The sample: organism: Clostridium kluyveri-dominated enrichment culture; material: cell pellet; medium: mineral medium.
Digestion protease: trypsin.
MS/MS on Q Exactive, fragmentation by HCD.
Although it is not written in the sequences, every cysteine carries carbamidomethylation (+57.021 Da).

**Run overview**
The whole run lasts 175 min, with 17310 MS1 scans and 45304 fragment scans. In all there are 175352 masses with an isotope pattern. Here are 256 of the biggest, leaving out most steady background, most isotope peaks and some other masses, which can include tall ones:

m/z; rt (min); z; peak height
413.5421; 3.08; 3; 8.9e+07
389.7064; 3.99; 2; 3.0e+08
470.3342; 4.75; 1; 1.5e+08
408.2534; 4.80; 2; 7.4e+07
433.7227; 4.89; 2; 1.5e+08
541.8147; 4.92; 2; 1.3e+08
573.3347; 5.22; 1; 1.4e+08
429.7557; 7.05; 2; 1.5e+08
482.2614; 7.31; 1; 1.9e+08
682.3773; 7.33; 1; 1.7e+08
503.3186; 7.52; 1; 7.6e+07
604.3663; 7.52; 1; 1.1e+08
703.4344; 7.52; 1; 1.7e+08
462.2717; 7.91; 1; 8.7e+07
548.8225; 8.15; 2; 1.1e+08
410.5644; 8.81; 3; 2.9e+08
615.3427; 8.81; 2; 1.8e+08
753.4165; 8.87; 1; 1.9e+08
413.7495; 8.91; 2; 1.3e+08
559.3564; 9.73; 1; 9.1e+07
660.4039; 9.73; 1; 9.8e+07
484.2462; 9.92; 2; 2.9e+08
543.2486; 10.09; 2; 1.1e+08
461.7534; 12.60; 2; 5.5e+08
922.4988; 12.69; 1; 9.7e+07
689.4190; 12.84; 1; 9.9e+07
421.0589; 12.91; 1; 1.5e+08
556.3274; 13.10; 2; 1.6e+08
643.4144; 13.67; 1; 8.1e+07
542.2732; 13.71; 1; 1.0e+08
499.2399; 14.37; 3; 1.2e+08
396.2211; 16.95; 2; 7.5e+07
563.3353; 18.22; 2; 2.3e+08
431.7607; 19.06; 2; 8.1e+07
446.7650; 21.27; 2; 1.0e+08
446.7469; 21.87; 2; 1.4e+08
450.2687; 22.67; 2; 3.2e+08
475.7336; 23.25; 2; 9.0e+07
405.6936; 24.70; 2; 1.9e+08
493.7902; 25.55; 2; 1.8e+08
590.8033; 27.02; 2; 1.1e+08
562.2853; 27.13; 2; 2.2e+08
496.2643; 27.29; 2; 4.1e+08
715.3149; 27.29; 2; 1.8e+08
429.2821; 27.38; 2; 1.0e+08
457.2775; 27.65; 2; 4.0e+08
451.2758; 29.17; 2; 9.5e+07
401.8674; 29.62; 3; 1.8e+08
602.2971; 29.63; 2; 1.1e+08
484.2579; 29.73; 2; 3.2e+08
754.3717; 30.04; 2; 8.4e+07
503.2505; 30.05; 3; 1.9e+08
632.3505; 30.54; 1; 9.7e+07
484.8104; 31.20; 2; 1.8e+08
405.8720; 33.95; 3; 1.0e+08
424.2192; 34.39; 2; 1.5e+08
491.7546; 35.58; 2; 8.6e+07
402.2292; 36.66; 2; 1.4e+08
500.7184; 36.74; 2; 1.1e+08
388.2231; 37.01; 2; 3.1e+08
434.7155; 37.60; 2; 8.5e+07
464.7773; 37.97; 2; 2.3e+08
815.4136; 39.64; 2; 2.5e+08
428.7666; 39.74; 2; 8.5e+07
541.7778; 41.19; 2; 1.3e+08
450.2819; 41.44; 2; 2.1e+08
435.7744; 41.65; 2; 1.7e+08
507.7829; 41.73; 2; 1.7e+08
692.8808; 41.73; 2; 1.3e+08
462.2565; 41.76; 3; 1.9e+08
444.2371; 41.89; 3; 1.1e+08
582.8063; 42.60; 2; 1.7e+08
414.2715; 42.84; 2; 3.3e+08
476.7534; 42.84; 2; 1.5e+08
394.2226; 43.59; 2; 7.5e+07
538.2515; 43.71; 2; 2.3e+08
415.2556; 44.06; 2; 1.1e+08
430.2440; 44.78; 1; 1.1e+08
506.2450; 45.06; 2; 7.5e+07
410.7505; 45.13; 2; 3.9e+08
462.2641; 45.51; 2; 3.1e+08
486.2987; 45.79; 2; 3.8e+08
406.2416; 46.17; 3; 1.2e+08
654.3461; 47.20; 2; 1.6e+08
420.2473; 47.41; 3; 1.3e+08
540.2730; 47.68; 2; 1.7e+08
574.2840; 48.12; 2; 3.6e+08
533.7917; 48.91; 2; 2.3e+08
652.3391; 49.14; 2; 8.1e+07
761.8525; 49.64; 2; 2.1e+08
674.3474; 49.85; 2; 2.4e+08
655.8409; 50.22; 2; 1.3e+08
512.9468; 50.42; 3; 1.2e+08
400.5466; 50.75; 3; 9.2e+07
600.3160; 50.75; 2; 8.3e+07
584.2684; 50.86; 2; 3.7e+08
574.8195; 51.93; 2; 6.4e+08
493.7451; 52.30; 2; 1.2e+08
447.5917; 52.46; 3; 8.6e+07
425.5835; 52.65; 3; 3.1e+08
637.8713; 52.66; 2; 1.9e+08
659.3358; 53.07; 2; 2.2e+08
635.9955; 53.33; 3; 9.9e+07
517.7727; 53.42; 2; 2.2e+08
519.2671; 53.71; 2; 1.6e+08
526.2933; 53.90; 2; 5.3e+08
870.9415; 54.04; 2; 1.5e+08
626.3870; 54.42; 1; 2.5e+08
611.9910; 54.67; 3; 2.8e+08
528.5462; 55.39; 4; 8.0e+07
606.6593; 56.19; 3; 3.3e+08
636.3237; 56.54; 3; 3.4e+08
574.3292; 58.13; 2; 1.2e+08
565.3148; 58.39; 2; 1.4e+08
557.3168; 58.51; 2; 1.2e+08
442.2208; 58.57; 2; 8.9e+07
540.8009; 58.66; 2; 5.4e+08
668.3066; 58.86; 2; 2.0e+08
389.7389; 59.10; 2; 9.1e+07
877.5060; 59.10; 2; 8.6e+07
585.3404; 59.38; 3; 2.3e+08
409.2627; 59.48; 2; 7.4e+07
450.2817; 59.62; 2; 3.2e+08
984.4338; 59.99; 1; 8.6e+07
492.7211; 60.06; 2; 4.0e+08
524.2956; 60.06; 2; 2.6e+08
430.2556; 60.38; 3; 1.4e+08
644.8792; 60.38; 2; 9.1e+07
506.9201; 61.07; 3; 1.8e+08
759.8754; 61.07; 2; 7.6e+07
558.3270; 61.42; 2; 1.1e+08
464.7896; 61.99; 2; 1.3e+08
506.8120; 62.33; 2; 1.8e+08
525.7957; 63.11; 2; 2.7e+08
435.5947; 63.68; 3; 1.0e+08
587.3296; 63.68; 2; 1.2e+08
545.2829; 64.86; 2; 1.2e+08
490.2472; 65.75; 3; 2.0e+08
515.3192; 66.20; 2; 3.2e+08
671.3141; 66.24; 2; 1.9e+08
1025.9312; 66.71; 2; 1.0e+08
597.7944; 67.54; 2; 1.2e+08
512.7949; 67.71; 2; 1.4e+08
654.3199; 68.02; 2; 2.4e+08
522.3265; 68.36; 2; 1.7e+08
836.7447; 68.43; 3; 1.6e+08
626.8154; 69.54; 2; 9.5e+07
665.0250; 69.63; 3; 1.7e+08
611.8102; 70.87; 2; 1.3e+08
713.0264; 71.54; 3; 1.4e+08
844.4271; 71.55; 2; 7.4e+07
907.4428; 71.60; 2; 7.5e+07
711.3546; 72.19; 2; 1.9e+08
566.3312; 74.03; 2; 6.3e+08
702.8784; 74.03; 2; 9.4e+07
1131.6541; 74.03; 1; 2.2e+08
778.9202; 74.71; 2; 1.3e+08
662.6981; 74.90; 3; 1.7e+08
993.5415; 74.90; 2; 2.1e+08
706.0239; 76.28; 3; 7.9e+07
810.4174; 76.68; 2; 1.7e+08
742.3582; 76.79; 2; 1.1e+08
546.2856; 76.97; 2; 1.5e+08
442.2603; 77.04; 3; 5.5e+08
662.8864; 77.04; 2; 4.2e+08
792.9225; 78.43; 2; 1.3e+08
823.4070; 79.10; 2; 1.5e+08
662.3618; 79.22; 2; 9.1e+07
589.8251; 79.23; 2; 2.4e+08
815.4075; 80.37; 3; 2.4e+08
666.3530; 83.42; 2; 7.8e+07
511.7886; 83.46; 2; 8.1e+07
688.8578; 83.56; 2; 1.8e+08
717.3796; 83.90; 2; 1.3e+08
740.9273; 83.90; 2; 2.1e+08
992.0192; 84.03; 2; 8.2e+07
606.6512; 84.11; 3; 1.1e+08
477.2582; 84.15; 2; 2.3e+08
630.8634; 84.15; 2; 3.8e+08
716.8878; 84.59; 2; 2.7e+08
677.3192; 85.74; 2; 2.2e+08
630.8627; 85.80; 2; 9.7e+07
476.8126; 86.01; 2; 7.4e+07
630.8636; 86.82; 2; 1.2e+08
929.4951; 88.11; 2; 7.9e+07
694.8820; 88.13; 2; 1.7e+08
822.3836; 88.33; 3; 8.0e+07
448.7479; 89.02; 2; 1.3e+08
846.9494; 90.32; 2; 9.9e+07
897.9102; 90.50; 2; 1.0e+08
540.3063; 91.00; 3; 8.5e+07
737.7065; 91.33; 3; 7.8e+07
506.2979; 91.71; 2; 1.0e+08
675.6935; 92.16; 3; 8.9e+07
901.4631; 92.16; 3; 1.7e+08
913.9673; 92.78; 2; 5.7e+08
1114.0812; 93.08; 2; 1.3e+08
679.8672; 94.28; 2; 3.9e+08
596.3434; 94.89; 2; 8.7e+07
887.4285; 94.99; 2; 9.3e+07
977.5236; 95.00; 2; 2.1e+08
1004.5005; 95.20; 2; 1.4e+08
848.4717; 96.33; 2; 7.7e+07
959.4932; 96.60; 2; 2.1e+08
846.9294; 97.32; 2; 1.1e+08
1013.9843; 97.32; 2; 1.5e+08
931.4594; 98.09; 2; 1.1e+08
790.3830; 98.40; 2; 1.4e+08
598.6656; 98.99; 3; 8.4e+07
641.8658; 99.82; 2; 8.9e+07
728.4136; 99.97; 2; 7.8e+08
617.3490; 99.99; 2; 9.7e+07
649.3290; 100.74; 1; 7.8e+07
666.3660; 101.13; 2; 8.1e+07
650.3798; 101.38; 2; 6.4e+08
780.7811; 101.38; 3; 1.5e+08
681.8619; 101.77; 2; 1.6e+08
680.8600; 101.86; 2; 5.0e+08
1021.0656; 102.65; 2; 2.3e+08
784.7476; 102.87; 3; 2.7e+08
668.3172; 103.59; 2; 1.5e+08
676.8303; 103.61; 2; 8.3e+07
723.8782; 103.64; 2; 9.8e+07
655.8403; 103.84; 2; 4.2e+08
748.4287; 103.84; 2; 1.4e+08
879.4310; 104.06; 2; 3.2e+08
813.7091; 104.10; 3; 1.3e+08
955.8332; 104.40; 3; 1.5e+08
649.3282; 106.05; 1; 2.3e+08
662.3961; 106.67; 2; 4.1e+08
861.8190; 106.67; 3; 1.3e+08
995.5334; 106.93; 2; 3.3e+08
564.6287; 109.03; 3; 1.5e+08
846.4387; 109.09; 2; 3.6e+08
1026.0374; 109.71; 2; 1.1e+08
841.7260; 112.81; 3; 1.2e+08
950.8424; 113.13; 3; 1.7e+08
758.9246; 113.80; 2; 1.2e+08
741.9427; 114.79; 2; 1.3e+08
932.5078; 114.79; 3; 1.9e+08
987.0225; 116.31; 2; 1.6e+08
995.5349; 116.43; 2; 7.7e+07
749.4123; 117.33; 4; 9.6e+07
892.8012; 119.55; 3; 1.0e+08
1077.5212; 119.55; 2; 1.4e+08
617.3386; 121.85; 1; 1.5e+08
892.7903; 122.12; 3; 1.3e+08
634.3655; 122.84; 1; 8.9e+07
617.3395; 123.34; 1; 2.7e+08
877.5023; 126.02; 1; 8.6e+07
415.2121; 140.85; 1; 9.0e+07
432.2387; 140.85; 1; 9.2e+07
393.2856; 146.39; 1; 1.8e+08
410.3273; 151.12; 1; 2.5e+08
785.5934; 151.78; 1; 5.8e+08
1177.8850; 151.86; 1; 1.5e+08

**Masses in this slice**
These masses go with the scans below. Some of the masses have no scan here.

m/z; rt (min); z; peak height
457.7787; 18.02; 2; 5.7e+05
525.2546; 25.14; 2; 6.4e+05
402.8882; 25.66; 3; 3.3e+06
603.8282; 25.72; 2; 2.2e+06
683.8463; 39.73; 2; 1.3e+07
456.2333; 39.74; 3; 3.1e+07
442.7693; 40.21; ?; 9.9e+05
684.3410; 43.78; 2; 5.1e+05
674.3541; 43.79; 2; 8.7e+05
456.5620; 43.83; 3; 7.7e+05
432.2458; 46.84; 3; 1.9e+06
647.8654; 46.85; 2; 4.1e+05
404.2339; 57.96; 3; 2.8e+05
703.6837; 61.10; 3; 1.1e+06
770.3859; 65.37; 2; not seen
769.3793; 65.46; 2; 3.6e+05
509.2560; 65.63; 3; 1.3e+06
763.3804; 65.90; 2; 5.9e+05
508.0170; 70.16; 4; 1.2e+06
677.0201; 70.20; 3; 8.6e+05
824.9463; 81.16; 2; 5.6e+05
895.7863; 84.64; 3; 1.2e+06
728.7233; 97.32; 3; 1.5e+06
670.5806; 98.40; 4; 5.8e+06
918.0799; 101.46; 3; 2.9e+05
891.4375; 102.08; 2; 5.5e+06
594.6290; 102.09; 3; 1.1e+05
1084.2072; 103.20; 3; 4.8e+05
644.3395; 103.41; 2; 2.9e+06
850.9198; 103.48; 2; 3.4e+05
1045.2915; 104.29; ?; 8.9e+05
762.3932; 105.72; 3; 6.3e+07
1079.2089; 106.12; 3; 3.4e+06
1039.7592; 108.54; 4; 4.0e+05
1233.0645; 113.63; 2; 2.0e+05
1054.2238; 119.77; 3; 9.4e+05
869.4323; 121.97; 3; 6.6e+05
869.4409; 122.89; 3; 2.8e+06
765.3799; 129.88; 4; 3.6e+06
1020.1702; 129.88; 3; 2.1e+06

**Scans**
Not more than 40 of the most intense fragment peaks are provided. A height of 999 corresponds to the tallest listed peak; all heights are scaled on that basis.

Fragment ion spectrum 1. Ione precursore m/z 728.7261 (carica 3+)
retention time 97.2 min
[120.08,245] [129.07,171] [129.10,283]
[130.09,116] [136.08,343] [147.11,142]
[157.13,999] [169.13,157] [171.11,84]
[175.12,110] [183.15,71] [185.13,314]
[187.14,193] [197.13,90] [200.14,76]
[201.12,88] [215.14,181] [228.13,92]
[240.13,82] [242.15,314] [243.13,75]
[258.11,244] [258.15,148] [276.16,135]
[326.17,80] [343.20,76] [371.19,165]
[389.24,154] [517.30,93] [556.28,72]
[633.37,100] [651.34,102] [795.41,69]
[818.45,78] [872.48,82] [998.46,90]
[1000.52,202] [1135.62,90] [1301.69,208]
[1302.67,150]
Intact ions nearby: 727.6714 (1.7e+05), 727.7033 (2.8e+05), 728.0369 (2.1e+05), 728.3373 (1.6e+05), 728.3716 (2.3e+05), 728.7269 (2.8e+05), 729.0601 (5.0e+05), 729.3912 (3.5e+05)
Interpretation: ALGAEIINTPKEEGMLGAIEK [90%]
Labelled peaks:
mz,ion
147.11,y1
276.16,y2
389.24,y3
517.30,y5
818.45,y8
651.34,y12++
1000.52,y19++
185.13,b2
242.15,b3
129.10,y1-H2O
130.09,y1-NH3
258.15,y2-H2O
157.13,a2
129.07,internal GA
171.11,internal LG
200.14,internal IN-CO
215.14,internal EI-CO
228.13,internal IN
243.13,internal EI
258.11,internal GAE
371.19,internal LGAE

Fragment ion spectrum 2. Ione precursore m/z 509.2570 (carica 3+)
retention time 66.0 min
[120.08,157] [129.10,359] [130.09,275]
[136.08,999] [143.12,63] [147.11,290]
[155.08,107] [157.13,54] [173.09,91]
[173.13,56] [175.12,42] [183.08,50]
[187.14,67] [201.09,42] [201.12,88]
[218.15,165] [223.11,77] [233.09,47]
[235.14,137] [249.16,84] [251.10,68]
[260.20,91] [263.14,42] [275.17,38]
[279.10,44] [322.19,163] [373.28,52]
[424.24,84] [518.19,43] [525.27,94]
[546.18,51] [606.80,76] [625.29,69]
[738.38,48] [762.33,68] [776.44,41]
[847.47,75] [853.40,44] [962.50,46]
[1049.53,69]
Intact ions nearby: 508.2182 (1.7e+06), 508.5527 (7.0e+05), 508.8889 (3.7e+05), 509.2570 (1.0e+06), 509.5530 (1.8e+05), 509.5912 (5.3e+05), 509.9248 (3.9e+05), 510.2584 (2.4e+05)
Interpretation: EAIYSDACKDILK [99%]
Labelled peaks:
mz,ion
147.11,y1
260.20,y2
373.28,y3
187.14,y3++
776.44,y6
847.47,y7
424.24,y7++
962.50,y8
1049.53,y9
525.27,y9++
606.80,y10++
201.09,b2
129.10,y1-H2O
130.09,y1-NH3
183.08,b2-H2O
173.09,a2
223.11,internal YS-CO
233.09,internal YS-H2O
251.10,internal YS
136.08,immonium Y

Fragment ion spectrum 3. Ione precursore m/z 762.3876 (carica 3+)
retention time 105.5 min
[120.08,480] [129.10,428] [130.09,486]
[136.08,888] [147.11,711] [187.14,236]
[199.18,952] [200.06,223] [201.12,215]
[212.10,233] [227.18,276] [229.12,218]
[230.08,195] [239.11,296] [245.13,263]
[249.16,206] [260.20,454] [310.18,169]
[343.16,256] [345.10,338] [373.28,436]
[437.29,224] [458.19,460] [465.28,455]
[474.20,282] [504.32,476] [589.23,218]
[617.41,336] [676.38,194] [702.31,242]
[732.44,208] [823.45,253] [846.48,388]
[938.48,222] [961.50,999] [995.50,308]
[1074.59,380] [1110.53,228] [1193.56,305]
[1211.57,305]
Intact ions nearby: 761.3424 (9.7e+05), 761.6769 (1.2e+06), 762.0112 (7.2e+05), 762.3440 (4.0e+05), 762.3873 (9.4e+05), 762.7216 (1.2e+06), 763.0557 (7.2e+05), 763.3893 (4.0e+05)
Interpretation: not identified

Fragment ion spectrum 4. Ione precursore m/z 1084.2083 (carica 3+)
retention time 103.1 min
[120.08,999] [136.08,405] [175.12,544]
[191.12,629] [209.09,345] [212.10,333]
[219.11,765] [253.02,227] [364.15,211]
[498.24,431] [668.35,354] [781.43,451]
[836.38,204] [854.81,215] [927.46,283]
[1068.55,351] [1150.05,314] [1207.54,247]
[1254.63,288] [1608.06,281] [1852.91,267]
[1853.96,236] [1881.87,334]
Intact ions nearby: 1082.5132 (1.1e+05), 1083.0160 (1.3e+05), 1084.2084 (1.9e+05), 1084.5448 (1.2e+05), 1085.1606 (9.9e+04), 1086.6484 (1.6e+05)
Interpretation: FALPNSEIM(ox)IHQPLGGFQGQATDIGIHADR selected as M+1 [30%]; or FALPNSEIM(ox)IHQPLGGFQGQ(deam)ATDIGIHADR [25%]; or something else [45%]
Labelled peaks, taking the likeliest candidate:
mz,ion
175.12,y1
498.24,y4
668.35,y6
781.43,y7
1068.55,y10
219.11,b2
191.12,a2
212.10,internal PN
120.08,immonium F

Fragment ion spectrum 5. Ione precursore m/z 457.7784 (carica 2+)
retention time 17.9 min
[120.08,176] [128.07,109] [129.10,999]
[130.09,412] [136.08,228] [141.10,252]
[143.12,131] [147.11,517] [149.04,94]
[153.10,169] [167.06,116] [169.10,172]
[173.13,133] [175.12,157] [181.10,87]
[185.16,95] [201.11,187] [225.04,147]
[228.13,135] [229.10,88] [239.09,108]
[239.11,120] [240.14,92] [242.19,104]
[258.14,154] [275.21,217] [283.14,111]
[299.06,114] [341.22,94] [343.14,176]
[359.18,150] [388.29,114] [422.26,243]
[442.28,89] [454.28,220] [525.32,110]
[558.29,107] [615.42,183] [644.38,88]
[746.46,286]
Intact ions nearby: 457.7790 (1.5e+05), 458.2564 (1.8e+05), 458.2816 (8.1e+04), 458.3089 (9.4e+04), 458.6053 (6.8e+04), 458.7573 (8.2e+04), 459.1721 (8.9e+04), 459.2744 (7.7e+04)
Interpretation: APMNIIKK [95%]
Labelled peaks:
mz,ion
147.11,y1
275.21,y2
388.29,y3
615.42,y5
746.46,y6
422.26,y7++
169.10,b2
129.10,y1-H2O
130.09,y1-NH3
141.10,a2
341.22,internal NII
343.14,internal PMN
359.18,internal MNI

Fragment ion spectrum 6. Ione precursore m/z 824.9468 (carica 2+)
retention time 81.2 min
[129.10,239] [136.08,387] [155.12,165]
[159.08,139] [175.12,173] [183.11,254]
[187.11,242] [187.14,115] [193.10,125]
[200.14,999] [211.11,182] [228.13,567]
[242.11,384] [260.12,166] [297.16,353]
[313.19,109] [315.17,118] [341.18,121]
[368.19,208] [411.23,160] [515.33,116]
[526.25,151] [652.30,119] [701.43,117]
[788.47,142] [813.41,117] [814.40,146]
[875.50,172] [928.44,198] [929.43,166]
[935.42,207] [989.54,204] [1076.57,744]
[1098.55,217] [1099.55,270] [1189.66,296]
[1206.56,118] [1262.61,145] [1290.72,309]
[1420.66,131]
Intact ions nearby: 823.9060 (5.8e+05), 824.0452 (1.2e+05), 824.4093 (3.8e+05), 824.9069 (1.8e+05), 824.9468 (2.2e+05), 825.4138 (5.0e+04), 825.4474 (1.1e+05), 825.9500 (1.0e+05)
Interpretation: TGTVTLSNSSSVLNLR [99%]
Labelled peaks:
mz,ion
175.12,y1
515.33,y4
701.43,y6
788.47,y7
875.50,y8
989.54,y9
1076.57,y10
1189.66,y11
1290.72,y12
159.08,b2
260.12,b3
242.11,b3-H2O
341.18,b4-H2O
297.16,internal LSN-H2O
315.17,internal LSN

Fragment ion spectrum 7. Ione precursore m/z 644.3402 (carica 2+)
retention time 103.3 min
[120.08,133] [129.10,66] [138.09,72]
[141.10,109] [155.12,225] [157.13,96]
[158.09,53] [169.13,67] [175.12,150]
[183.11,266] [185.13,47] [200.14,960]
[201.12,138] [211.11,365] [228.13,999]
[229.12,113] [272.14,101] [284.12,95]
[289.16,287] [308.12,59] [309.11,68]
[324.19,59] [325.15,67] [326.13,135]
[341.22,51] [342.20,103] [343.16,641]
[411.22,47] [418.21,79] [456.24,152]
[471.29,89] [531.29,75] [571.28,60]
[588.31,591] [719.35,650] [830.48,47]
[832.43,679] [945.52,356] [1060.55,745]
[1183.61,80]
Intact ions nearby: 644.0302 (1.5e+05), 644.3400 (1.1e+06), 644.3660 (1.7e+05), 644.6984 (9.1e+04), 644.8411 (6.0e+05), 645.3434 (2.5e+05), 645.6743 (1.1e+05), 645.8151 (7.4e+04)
Interpretation: NLDILMGLENR [99%]
Labelled peaks:
mz,ion
175.12,y1
289.16,y2
418.21,y3
531.29,y4
588.31,y5
719.35,y6
832.43,y7
945.52,y8
1060.55,y9
228.13,b2
343.16,b3
456.24,b4
158.09,y1-NH3
272.14,y2-NH3
571.28,y5-NH3
211.11,b2-NH3
325.15,b3-H2O
326.13,b3-NH3
200.14,a2
201.12,internal LD-CO
229.12,internal LD
342.20,internal LDI

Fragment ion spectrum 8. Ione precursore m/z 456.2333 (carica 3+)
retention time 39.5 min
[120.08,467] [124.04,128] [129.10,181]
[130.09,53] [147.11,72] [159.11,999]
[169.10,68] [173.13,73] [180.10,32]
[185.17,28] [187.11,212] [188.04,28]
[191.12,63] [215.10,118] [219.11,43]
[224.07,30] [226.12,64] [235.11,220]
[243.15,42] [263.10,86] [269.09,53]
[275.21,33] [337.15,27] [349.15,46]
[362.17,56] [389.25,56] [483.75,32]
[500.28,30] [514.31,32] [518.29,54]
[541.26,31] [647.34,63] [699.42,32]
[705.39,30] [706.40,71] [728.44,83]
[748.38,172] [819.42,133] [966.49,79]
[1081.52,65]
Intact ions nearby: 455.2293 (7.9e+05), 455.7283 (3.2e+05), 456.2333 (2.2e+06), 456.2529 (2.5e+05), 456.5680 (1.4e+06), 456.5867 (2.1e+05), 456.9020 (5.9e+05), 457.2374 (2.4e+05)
Interpretation: SVVDFATEENKK [99%]
Labelled peaks:
mz,ion
147.11,y1
275.21,y2
389.25,y3
518.29,y4
647.34,y5
748.38,y6
819.42,y7
966.49,y8
483.75,y8++
1081.52,y9
541.26,y9++
187.11,b2
129.10,y1-H2O
130.09,y1-NH3
500.28,y4-H2O
169.10,b2-H2O
159.11,a2
191.12,internal FA-CO
215.10,internal VD
219.11,internal FA
235.11,internal DF-CO
243.15,internal NK
263.10,internal DF
362.17,internal VDF
120.08,immonium F

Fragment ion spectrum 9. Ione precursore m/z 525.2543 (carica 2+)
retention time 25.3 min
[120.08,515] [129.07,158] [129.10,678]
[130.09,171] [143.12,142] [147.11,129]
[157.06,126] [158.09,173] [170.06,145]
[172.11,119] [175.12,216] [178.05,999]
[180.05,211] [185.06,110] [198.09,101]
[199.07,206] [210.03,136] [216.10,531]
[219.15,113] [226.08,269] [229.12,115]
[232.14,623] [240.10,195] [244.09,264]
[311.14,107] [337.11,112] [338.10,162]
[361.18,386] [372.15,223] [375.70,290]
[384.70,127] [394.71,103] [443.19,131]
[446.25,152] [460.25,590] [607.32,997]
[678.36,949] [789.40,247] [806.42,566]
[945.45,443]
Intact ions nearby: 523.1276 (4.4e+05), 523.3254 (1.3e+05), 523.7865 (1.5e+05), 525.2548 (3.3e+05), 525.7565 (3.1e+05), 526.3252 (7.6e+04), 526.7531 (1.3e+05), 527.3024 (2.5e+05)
Interpretation: NEQAFVEGR [99%]
Labelled peaks:
mz,ion
175.12,y1
232.14,y2
361.18,y3
460.25,y4
607.32,y5
678.36,y6
806.42,y7
244.09,b2
372.15,b3
443.19,b4
158.09,y1-NH3
789.40,y7-NH3
394.71,y7-H2O++
226.08,b2-H2O
216.10,a2
229.12,internal VE
120.08,immonium F

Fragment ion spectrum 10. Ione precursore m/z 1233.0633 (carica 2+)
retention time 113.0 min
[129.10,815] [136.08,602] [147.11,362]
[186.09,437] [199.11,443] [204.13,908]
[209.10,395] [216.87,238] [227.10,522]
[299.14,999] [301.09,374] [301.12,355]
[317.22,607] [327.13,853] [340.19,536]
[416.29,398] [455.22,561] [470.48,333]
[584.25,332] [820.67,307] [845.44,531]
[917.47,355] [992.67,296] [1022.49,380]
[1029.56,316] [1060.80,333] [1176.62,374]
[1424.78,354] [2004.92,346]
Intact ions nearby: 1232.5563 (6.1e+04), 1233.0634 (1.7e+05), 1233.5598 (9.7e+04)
Interpretation: YYMPELDESCFIADNAEVIGK selected as M+1 [90%]
Labelled peaks:
mz,ion
147.11,y1
204.13,y2
317.22,y3
416.29,y4
845.44,y8
1029.56,y10
1176.62,y11
327.13,b2
129.10,y1-H2O
299.14,a2
186.09,internal NA
199.11,internal PE-CO
227.10,internal PE
340.19,internal PEL
455.22,internal PELD
584.25,internal PELDE
136.08,immonium Y

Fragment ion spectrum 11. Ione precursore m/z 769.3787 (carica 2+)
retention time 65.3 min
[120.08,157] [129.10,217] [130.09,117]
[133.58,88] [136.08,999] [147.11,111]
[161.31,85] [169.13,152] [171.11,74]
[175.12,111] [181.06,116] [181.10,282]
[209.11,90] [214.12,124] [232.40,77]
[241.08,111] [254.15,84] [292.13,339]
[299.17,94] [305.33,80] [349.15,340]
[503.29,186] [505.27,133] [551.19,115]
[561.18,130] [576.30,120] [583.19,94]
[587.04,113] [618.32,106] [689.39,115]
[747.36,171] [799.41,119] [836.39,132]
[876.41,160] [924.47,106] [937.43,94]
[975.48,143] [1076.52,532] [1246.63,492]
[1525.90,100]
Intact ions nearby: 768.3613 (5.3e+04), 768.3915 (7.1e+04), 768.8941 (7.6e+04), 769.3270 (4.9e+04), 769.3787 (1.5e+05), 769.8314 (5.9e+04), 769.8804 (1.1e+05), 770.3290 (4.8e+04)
Interpretation: YQGLTVEEDTNLR [99%]
Labelled peaks:
mz,ion
175.12,y1
503.29,y4
618.32,y5
747.36,y6
876.41,y7
975.48,y8
1076.52,y9
1246.63,y11
292.13,b2
349.15,b3
171.11,internal GL
136.08,immonium Y

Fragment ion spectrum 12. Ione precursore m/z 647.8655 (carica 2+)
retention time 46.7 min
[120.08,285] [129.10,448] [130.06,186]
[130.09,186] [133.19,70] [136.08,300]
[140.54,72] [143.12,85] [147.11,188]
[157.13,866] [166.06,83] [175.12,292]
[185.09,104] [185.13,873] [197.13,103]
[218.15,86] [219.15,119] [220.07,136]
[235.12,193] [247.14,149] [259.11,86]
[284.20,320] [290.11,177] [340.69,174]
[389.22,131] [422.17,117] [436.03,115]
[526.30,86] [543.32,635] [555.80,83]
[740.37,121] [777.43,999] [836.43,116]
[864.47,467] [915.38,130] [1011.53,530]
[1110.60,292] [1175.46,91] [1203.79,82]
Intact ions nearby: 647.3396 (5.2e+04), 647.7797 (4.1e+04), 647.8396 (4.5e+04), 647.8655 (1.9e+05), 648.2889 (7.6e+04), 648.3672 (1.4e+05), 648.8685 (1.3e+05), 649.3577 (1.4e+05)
Interpretation: AIVFSPHPTAVR [99%]
Labelled peaks:
mz,ion
175.12,y1
543.32,y5
340.69,y6++
777.43,y7
389.22,y7++
864.47,y8
1011.53,y9
1110.60,y10
555.80,y10++
185.13,b2
284.20,b3
526.30,y5-NH3
157.13,a2
185.09,internal SP
219.15,internal VF-CO
235.12,internal PH
247.14,internal VF
120.08,immonium F

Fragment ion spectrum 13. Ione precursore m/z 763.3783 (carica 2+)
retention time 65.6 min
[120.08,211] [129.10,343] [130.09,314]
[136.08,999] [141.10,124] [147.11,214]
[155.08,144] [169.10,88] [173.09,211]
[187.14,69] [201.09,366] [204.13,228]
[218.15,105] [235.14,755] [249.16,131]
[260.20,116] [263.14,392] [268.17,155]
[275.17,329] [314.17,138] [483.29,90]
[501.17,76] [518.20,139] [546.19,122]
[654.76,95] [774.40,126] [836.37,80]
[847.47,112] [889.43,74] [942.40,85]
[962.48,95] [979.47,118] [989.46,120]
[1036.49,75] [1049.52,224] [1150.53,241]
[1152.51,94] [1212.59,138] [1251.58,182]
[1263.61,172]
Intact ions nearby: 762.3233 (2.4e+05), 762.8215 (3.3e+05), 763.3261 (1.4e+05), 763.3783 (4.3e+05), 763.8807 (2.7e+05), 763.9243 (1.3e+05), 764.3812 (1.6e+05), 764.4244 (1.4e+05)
Same neutral mass as scan 2, at another charge and at about the same time. The peaks in common include that scan's b2, y1, y2, y7 and y9.
Interpretation: EAIYSDACKDILK [99%]
Labelled peaks:
mz,ion
147.11,y1
260.20,y2
847.47,y7
1049.52,y9
1212.59,y10
201.09,b2
314.17,b3
129.10,y1-H2O
130.09,y1-NH3
173.09,a2
136.08,immonium Y

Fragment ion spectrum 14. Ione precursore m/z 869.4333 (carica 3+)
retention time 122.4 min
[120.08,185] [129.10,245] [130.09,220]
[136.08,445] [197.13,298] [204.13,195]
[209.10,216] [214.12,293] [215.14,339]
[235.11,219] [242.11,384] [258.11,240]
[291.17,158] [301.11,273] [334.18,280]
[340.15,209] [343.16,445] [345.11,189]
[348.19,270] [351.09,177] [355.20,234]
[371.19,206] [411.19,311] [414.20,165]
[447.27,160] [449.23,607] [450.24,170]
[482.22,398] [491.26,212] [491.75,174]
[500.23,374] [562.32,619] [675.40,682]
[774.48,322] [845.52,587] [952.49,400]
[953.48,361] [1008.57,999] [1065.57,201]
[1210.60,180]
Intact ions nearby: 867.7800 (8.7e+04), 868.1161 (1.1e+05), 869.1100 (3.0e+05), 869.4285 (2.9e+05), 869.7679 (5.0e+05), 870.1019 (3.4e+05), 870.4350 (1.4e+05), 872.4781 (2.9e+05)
Interpretation: EIDAAINDIAEDDNVYAVIITGSGK [90%]
Labelled peaks:
mz,ion
204.13,y2
291.17,y3
348.19,y4
449.23,y5
562.32,y6
675.40,y7
774.48,y8
845.52,y9
1008.57,y10
500.23,b5
129.10,y1-H2O
130.09,y1-NH3
340.15,b3-H2O
411.19,b4-H2O
482.22,b5-H2O
215.14,a2
214.12,internal NV
235.11,internal YA
258.11,internal DAA
334.18,internal VYA
343.16,internal IND
371.19,internal IDAA
414.20,internal AIND
136.08,immonium Y

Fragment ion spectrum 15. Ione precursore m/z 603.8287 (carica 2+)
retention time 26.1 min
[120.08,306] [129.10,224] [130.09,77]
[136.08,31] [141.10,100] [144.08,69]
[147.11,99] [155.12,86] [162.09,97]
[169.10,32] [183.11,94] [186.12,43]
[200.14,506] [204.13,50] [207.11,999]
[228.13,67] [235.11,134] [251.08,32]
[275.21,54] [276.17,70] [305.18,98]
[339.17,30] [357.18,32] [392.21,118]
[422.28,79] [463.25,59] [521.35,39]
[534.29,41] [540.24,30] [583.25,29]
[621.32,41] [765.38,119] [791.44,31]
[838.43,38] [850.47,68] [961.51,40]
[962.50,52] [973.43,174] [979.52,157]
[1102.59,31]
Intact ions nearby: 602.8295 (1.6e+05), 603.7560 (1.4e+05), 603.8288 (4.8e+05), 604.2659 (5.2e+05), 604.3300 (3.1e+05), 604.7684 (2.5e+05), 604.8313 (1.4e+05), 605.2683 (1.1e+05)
Interpretation: NIENNTVFKK [99%]
Labelled peaks:
mz,ion
147.11,y1
275.21,y2
422.28,y3
521.35,y4
850.47,y7
979.52,y8
228.13,b2
357.18,b3
129.10,y1-H2O
130.09,y1-NH3
961.51,y8-H2O
962.50,y8-NH3
339.17,b3-H2O
200.14,a2
120.08,immonium F

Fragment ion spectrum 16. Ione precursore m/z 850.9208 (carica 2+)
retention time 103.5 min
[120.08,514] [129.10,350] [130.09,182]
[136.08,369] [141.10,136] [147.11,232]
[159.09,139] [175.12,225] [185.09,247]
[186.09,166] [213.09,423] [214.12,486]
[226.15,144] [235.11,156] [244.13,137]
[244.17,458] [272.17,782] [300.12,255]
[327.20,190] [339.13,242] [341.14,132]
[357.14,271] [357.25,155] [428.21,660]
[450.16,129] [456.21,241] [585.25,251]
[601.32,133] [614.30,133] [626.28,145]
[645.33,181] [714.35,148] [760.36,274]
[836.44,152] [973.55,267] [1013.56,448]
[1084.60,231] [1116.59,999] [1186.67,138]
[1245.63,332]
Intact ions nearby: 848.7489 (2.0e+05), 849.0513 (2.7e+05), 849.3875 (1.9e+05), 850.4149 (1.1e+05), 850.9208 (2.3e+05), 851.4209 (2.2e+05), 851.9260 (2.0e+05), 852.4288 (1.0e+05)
Interpretation: PDSGVEPGTLFEDLPK [99%]
Labelled peaks:
mz,ion
147.11,y1
244.17,y2
357.25,y3
601.32,y5
1116.59,y10
1245.63,y11
213.09,b2
300.12,b3
357.14,b4
456.21,b5
585.25,b6
129.10,y1-H2O
130.09,y1-NH3
226.15,y2-H2O
339.13,b4-H2O
185.09,a2
428.21,a5
244.13,internal SGV
645.33,internal PGTLFE
120.08,immonium F

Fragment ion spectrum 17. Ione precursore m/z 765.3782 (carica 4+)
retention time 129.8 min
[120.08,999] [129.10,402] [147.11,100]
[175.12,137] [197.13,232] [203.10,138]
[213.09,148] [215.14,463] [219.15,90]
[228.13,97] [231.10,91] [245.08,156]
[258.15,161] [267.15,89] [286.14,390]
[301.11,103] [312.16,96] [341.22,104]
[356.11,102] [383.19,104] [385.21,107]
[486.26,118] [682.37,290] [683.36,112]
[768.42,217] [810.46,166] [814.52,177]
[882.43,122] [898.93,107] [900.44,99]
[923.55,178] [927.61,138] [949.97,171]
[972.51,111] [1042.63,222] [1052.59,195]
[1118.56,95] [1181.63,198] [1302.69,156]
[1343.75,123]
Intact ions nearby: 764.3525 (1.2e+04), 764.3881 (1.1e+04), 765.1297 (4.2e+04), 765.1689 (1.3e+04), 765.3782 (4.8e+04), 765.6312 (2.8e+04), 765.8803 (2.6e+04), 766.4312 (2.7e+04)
Interpretation: EIGDIKDEIFTEEDELEEIKNFFVR selected as M+1 [90%]
Labelled peaks:
mz,ion
175.12,y1
682.37,y5
810.46,y6
923.55,y7
1052.59,y8
1181.63,y9
900.44,b8
882.43,b8-H2O
215.14,a2
203.10,internal TE-CO
213.09,internal TE-H2O
231.10,internal TE
245.08,internal DE
286.14,internal IGD
486.26,internal IKDE
120.08,immonium F

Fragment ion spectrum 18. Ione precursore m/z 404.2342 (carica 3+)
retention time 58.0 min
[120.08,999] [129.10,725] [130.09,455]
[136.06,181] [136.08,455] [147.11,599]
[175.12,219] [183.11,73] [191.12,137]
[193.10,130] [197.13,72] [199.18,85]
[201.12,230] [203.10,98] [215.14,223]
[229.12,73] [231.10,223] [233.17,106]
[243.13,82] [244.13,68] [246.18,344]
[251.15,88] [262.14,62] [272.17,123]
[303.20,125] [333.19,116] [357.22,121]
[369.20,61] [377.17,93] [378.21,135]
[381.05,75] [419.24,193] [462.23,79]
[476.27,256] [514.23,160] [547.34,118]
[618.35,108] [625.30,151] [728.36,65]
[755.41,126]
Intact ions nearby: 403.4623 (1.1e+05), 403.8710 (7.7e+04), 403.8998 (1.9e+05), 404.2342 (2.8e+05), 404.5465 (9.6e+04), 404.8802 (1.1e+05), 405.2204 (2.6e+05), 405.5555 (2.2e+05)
Interpretation: VELIHSLDGVK selected as M+1 [99%]
Labelled peaks:
mz,ion
147.11,y1
246.18,y2
303.20,y3
618.35,y6
755.41,y7
378.21,y7++
229.12,b2
129.10,y1-H2O
130.09,y1-NH3
369.20,y7-H2O++
201.12,a2

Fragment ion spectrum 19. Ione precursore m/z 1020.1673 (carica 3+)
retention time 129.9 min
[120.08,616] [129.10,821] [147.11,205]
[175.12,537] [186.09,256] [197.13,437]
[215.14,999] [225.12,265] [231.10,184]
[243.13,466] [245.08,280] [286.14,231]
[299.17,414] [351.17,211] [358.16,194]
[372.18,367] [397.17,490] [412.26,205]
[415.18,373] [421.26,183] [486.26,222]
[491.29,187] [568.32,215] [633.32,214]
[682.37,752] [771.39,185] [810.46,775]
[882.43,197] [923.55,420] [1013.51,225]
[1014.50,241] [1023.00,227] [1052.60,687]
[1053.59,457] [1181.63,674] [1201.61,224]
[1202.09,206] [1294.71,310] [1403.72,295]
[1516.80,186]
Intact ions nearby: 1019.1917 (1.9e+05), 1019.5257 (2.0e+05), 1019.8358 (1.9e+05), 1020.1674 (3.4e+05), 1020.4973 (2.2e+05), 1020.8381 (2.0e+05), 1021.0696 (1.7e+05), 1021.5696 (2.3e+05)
Interpretation: EIGDIKDEIFTEEDELEEIKNFFVR selected as M+1 [99%]
Labelled peaks:
mz,ion
175.12,y1
421.26,y3
568.32,y4
682.37,y5
810.46,y6
923.55,y7
1052.60,y8
1181.63,y9
1294.71,y10
1023.00,y16++
243.13,b2
415.18,b4
771.39,b7
1013.51,b9
225.12,b2-H2O
397.17,b4-H2O
882.43,b8-H2O
215.14,a2
231.10,internal TE
245.08,internal DE
286.14,internal IGD
358.16,internal DEI
372.18,internal ELE
486.26,internal IKDE
120.08,immonium F
1014.50,b9 iso1

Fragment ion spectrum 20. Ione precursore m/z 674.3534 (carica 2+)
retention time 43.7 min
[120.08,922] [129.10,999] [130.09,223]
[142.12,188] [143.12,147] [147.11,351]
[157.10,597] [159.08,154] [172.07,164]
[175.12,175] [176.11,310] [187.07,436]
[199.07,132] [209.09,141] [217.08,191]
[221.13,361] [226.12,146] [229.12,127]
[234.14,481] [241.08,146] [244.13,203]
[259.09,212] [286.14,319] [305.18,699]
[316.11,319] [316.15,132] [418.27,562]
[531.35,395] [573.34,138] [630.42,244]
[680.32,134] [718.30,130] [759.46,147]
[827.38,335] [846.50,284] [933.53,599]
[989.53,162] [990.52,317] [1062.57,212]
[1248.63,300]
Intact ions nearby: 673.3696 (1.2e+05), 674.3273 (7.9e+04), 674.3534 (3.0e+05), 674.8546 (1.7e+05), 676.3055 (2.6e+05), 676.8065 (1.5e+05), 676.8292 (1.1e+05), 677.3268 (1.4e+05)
Interpretation: VGEESSEVIIASK [99%]
Labelled peaks:
mz,ion
147.11,y1
234.14,y2
305.18,y3
418.27,y4
531.35,y5
630.42,y6
759.46,y7
846.50,y8
933.53,y9
1062.57,y10
1248.63,y12
157.10,b2
286.14,b3
718.30,b7
130.09,y1-NH3
129.10,a2
159.08,internal AS
187.07,internal GE
199.07,internal ES-H2O
217.08,internal ES
229.12,internal EV
241.08,internal EE-H2O
259.09,internal EE
316.11,internal GEE
316.15,internal SEV

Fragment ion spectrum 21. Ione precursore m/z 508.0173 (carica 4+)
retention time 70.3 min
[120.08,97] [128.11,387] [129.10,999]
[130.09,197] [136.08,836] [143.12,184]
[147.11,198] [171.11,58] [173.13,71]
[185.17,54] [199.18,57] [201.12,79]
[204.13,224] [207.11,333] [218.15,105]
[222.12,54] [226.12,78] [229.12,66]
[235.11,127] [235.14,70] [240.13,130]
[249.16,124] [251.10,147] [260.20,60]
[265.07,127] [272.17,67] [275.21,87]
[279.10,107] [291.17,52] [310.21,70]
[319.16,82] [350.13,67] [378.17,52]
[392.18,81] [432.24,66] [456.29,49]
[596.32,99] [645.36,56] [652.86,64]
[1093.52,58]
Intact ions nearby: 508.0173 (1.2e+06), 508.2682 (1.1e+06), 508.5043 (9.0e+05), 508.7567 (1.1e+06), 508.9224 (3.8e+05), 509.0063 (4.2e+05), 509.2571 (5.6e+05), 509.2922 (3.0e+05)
Interpretation: AYIDYVLSDENKETIKK [90%]
Labelled peaks:
mz,ion
147.11,y1
275.21,y2
596.32,y10++
652.86,y11++
235.11,b2
129.10,y1-H2O
130.09,y1-NH3
207.11,a2
378.17,internal DYV
392.18,internal YID
136.08,immonium Y

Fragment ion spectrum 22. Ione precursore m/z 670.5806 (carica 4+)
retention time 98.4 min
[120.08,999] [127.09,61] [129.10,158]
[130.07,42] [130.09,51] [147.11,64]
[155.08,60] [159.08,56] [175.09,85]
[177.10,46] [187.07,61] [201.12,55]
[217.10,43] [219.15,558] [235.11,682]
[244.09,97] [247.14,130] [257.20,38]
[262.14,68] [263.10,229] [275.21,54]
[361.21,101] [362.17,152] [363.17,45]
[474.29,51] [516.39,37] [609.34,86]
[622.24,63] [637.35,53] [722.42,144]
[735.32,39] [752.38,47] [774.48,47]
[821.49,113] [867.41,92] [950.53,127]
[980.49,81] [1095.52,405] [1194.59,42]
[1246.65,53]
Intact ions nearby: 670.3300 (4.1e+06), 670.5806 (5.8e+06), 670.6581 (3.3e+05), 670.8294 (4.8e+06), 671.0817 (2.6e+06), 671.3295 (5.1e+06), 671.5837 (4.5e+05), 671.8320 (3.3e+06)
Interpretation: DFVGPLGMHSEFLDEDLEELKKK selected as M+3 [90%]
Labelled peaks:
mz,ion
147.11,y1
275.21,y2
516.39,y4
774.48,y6
1246.65,y10
263.10,b2
362.17,b3
129.10,y1-H2O
130.09,y1-NH3
257.20,y2-H2O
235.11,a2
127.09,internal GP-CO
155.08,internal GP
219.15,internal FV-CO
247.14,internal FV
120.08,immonium F

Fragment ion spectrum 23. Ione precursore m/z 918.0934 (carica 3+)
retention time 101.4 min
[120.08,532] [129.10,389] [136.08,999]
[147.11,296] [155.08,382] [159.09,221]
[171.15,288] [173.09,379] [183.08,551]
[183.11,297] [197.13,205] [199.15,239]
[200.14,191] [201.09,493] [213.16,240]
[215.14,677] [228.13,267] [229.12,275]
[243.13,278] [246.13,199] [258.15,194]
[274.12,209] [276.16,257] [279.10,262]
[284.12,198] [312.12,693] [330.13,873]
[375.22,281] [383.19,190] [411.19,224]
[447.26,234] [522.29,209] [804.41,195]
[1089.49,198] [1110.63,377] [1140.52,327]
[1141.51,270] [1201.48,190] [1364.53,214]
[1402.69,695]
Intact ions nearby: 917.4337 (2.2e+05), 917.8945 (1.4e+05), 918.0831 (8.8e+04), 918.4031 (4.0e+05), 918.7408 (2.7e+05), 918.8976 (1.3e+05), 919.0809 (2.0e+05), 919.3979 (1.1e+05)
Interpretation: ELYDCIDDVQVPMEEQVEIKDGK [60%]; or something else [40%]
Labelled peaks:
mz,ion
147.11,y1
447.26,y4
1402.69,y12
243.13,b2
129.10,y1-H2O
215.14,a2
330.13,internal DDV
136.08,immonium Y

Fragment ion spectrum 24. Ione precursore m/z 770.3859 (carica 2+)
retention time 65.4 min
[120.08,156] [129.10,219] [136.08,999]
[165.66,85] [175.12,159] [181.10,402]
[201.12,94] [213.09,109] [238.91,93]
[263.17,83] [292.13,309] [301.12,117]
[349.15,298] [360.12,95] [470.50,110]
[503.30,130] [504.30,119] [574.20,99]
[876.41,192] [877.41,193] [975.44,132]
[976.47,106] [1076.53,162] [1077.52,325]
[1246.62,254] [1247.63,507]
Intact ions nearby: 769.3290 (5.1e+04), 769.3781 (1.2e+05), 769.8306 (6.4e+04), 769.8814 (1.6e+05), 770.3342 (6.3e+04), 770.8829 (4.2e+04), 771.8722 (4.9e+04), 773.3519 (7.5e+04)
Interpretation: YQGLTVEEDTNLR selected as M+2 [99%]
Labelled peaks:
mz,ion
175.12,y1
503.30,y4
876.41,y7
1076.53,y9
1246.62,y11
292.13,b2
349.15,b3
201.12,internal TV
136.08,immonium Y
877.41,y7 iso1
1247.63,y11 iso1

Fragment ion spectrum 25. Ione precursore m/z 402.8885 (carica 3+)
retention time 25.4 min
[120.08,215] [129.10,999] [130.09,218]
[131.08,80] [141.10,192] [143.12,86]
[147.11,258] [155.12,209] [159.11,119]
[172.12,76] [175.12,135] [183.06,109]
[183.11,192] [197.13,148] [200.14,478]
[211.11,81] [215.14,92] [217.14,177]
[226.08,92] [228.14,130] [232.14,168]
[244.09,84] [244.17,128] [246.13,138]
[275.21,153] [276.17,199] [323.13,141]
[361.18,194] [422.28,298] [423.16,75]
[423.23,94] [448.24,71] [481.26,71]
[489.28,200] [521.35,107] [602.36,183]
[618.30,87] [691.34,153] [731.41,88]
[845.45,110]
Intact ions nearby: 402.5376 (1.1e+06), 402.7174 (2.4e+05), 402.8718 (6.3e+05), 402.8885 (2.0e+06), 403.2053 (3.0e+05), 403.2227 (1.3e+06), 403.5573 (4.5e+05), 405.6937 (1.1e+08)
Same neutral mass as scan 15, at another charge. Recurring here: scan 15's b2, y1, y2, y3 and y4.
Interpretation: NIENNTVFKK [99%]
Labelled peaks:
mz,ion
147.11,y1
275.21,y2
422.28,y3
521.35,y4
228.14,b2
129.10,y1-H2O
130.09,y1-NH3
481.26,y8-H2O++
211.11,b2-NH3
200.14,a2
120.08,immonium F

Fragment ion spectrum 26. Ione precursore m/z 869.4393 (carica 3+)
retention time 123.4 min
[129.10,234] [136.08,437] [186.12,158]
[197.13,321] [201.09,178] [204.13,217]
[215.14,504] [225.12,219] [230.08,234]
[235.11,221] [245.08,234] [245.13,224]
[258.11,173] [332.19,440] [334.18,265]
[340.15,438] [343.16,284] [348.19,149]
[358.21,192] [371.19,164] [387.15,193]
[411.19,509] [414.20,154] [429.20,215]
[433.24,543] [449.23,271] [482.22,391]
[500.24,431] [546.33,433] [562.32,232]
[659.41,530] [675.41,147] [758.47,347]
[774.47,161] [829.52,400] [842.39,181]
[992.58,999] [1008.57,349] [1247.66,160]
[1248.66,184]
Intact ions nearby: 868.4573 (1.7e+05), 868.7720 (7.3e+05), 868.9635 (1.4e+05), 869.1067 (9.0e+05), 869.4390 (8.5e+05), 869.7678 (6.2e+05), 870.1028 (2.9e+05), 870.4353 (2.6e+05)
Same precursor as scan 14. Shared peaks include scan 14's b5, y2, y4, y5, y6, y7, y8 and y10.
Interpretation: EIDAAINDIAEDDNVYAVIITGSGK [90%]
Labelled peaks:
mz,ion
204.13,y2
348.19,y4
449.23,y5
225.12,y5++
562.32,y6
675.41,y7
774.47,y8
1008.57,y10
429.20,b4
500.24,b5
842.39,b8
129.10,y1-H2O
186.12,y2-H2O
340.15,b3-H2O
411.19,b4-H2O
482.22,b5-H2O
215.14,a2
201.09,internal AE
230.08,internal ND
235.11,internal YA
245.08,internal ED
258.11,internal DAA
334.18,internal VYA
343.16,internal IND
371.19,internal IDAA
414.20,internal AIND
136.08,immonium Y

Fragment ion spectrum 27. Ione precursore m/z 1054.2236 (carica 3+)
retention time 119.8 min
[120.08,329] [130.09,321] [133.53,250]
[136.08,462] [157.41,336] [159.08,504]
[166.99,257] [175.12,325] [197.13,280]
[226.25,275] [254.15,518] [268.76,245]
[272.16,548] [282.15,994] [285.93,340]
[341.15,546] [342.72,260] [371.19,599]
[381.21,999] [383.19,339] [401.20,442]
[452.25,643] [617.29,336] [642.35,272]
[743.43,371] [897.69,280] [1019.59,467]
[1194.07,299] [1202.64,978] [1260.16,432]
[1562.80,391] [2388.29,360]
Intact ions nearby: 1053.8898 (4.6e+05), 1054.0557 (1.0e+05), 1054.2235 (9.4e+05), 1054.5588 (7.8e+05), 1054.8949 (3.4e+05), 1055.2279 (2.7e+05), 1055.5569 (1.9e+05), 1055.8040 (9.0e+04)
Interpretation: SALEQLNPENIYIIGGTASISQSIRDELK selected as M+1 [25%]; or SALEQLNPENIYIIGGTASISQ(deam)SIRDELK [15%]; or SALEQLN(deam)PENIYIIGGTASISQSIRDELK [15%]; or something else [45%]
Labelled peaks, taking the likeliest candidate:
mz,ion
1202.64,y22++
159.08,b2
272.16,b3
401.20,b4
642.35,b6
130.09,y1-NH3
254.15,b3-H2O
383.19,b4-H2O
341.15,internal NPE
371.19,internal LEQ
617.29,internal PENIY
136.08,immonium Y

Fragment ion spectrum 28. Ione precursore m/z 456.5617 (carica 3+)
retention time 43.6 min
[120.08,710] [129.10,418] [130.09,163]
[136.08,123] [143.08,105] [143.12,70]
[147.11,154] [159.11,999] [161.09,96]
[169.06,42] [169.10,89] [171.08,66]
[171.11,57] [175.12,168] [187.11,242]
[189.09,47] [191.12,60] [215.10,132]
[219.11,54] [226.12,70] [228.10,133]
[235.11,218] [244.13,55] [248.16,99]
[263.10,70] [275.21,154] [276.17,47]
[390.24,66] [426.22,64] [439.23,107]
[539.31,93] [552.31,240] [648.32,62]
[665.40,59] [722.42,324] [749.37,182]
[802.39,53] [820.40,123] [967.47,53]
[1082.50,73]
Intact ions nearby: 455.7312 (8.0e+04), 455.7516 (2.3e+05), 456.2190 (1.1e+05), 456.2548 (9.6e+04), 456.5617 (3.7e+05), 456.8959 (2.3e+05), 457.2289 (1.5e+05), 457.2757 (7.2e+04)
Relative to scan 8, this peptide measures about 0.99 Da heavier. The peaks in common include that scan's b2, y1 and y2. Moved by the same mass: scan 8's y3 to 390.24, y5 to 648.32, y6 to 749.37, y7 to 820.40, y8 to 967.47.
Interpretation: SVVDFATEEN(deam)KK [99%]
Labelled peaks:
mz,ion
147.11,y1
275.21,y2
390.24,y3
648.32,y5
749.37,y6
820.40,y7
967.47,y8
1082.50,y9
187.11,b2
129.10,y1-H2O
130.09,y1-NH3
802.39,y7-H2O
169.10,b2-H2O
159.11,a2
191.12,internal FA-CO
215.10,internal VD
219.11,internal FA
235.11,internal DF-CO
244.13,internal N(deam)K
263.10,internal DF
120.08,immonium F

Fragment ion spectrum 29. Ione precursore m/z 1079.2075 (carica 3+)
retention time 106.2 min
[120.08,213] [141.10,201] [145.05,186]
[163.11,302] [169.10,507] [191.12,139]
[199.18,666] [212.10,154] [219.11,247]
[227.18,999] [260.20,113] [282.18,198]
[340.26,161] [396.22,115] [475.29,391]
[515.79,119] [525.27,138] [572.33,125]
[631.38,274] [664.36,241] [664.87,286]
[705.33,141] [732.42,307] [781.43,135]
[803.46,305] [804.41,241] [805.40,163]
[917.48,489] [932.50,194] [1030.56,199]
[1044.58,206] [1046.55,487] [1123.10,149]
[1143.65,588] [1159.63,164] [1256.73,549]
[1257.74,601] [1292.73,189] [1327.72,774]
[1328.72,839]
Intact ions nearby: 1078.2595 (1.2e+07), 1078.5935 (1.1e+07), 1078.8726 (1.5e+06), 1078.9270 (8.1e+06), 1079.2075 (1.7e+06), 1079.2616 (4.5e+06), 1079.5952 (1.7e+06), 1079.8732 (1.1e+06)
Interpretation: FALPNSEIMIHQPLGGFQGQATDIGIHADR selected as M+2 [15%]; or FALPN(deam)SEIMIHQPLGGFQGQATDIGIHADR selected as M+1 [15%]; or something else [70%]
Labelled peaks, taking the likeliest candidate:
mz,ion
781.43,y7
219.11,b2
191.12,a2
120.08,immonium F

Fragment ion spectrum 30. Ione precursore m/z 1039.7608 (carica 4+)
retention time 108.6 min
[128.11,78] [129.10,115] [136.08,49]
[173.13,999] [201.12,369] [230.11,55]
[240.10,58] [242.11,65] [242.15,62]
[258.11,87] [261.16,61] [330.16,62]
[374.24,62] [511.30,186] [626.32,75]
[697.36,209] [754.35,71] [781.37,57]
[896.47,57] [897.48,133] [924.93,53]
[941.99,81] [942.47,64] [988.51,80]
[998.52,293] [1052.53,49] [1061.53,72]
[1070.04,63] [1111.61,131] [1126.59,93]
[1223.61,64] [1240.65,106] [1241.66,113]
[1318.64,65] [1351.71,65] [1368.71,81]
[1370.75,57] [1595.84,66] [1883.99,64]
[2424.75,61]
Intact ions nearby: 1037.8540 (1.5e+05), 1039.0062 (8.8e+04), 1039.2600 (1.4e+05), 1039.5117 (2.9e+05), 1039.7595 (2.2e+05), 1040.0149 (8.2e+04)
Interpretation: TVESSNSTLHTTQQQTSAIQETNANLQEITSIADHLNK selected as M+3 [35%]; or TVESSN(deam)STLHTTQQQTSAIQETNANLQEITSIADHLNK selected as M+2 [30%]; or TVESSNSTLHTTQQQ(deam)TSAIQETNANLQEITSIADHLNK selected as M+2 [5%]; or TVESSNSTLHTTQQ(deam)QTSAIQETNANLQEITSIADHLNK selected as M+2 [5%]; or something else [25%]
Labelled peaks, taking the likeliest candidate:
mz,ion
261.16,y2
374.24,y3
511.30,y4
626.32,y5
697.36,y6
897.48,y8
998.52,y9
1111.61,y10
1240.65,y11
1368.71,y12
1595.84,y14
1070.04,y19++
1126.59,y20++
201.12,b2
330.16,b3
129.10,y1-H2O
1223.61,y11-NH3
1351.71,y12-NH3
1061.53,y19-NH3++
173.13,a2
230.11,internal TQ
240.10,internal QE-H2O
242.15,internal IQ
258.11,internal QE
1241.66,y11 iso1

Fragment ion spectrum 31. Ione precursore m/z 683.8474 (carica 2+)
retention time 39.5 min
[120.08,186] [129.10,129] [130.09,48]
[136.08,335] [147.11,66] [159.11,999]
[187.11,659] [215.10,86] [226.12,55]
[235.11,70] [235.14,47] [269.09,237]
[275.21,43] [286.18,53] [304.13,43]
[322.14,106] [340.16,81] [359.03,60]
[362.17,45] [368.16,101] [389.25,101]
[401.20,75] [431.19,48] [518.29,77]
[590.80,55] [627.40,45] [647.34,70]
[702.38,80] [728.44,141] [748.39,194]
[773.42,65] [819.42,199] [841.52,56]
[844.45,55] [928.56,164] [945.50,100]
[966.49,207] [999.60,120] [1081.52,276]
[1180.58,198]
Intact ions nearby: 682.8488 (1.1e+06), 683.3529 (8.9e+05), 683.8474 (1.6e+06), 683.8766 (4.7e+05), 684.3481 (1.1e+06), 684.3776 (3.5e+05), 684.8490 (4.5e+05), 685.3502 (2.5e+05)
Same neutral mass as scan 8, in a different charge state and at about the same time. The peaks in common include scan 8's y2, y3, y4, y5, y6, y7, y8 and y9.
Interpretation: SVVDFATEENKK [99%]
Labelled peaks:
mz,ion
147.11,y1
275.21,y2
389.25,y3
518.29,y4
647.34,y5
748.39,y6
819.42,y7
966.49,y8
1081.52,y9
1180.58,y10
590.80,y10++
187.11,b2
286.18,b3
401.20,b4
129.10,y1-H2O
130.09,y1-NH3
159.11,a2
215.10,internal VD
362.17,internal VDF
120.08,immonium F

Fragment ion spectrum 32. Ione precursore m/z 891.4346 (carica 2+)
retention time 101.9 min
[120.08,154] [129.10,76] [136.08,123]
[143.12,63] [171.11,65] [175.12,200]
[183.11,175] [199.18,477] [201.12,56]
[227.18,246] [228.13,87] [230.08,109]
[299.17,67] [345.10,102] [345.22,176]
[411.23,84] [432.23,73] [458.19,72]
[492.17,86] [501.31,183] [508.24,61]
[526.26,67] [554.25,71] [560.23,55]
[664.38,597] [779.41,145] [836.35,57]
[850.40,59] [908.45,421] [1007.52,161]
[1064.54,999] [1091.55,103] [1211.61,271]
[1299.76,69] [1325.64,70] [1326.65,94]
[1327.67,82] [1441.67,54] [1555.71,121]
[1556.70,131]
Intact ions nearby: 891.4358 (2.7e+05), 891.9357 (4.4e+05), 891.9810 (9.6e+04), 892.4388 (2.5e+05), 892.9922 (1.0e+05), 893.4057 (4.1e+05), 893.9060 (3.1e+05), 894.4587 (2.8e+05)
Interpretation: ILDDNFGVEDYGVGIR [99%]
Labelled peaks:
mz,ion
175.12,y1
345.22,y3
501.31,y5
664.38,y6
779.41,y7
908.45,y8
1007.52,y9
1064.54,y10
1211.61,y11
1325.64,y12
1555.71,y14
227.18,b2
554.25,b5-NH3
199.18,a2
143.12,internal GI-CO
171.11,internal GI
230.08,internal DN
345.10,internal DDN
458.19,internal LDDN
492.17,internal DDNF
120.08,immonium F
136.08,immonium Y
1326.65,y12 iso1
1556.70,y14 iso1

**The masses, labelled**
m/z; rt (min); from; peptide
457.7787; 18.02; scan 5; APMNIIKK
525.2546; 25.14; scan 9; NEQAFVEGR
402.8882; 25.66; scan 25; NIENNTVFKK
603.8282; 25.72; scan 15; NIENNTVFKK
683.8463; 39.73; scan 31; SVVDFATEENKK
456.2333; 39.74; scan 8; SVVDFATEENKK
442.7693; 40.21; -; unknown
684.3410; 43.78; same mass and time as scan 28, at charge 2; SVVDFATEEN(deam)KK
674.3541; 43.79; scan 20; VGEESSEVIIASK
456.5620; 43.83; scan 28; SVVDFATEEN(deam)KK
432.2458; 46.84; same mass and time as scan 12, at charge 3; AIVFSPHPTAVR
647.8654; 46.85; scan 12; AIVFSPHPTAVR
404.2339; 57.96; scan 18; VELIHSLDGVK selected as M+1
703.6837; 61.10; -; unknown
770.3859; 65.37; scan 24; YQGLTVEEDTNLR selected as M+2
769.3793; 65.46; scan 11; YQGLTVEEDTNLR
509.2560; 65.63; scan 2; EAIYSDACKDILK
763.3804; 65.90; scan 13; EAIYSDACKDILK
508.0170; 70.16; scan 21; AYIDYVLSDENKETIKK
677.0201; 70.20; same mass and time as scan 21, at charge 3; AYIDYVLSDENKETIKK
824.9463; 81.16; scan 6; TGTVTLSNSSSVLNLR
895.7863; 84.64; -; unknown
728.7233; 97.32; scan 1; ALGAEIINTPKEEGMLGAIEK
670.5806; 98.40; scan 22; DFVGPLGMHSEFLDEDLEELKKK selected as M+3
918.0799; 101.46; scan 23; ELYDCIDDVQVPMEEQVEIKDGK (uncertain)
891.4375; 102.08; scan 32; ILDDNFGVEDYGVGIR
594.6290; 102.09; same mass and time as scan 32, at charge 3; ILDDNFGVEDYGVGIR
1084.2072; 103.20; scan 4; FALPNSEIM(ox)IHQPLGGFQGQATDIGIHADR selected as M+1 (only a guess)
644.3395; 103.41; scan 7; NLDILMGLENR
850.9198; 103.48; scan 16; PDSGVEPGTLFEDLPK
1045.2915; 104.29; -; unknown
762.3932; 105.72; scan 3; unknown
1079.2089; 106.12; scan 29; FALPNSEIMIHQPLGGFQGQATDIGIHADR selected as M+2 (only a guess)
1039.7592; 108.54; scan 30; TVESSNSTLHTTQQQTSAIQETNANLQEITSIADHLNK selected as M+3 (only a guess)
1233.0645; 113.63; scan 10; YYMPELDESCFIADNAEVIGK selected as M+1
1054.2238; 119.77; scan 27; SALEQLNPENIYIIGGTASISQSIRDELK selected as M+1 (only a guess)
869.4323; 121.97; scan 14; EIDAAINDIAEDDNVYAVIITGSGK
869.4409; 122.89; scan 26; EIDAAINDIAEDDNVYAVIITGSGK
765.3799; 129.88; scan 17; EIGDIKDEIFTEEDELEEIKNFFVR selected as M+1
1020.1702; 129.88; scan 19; EIGDIKDEIFTEEDELEEIKNFFVR selected as M+1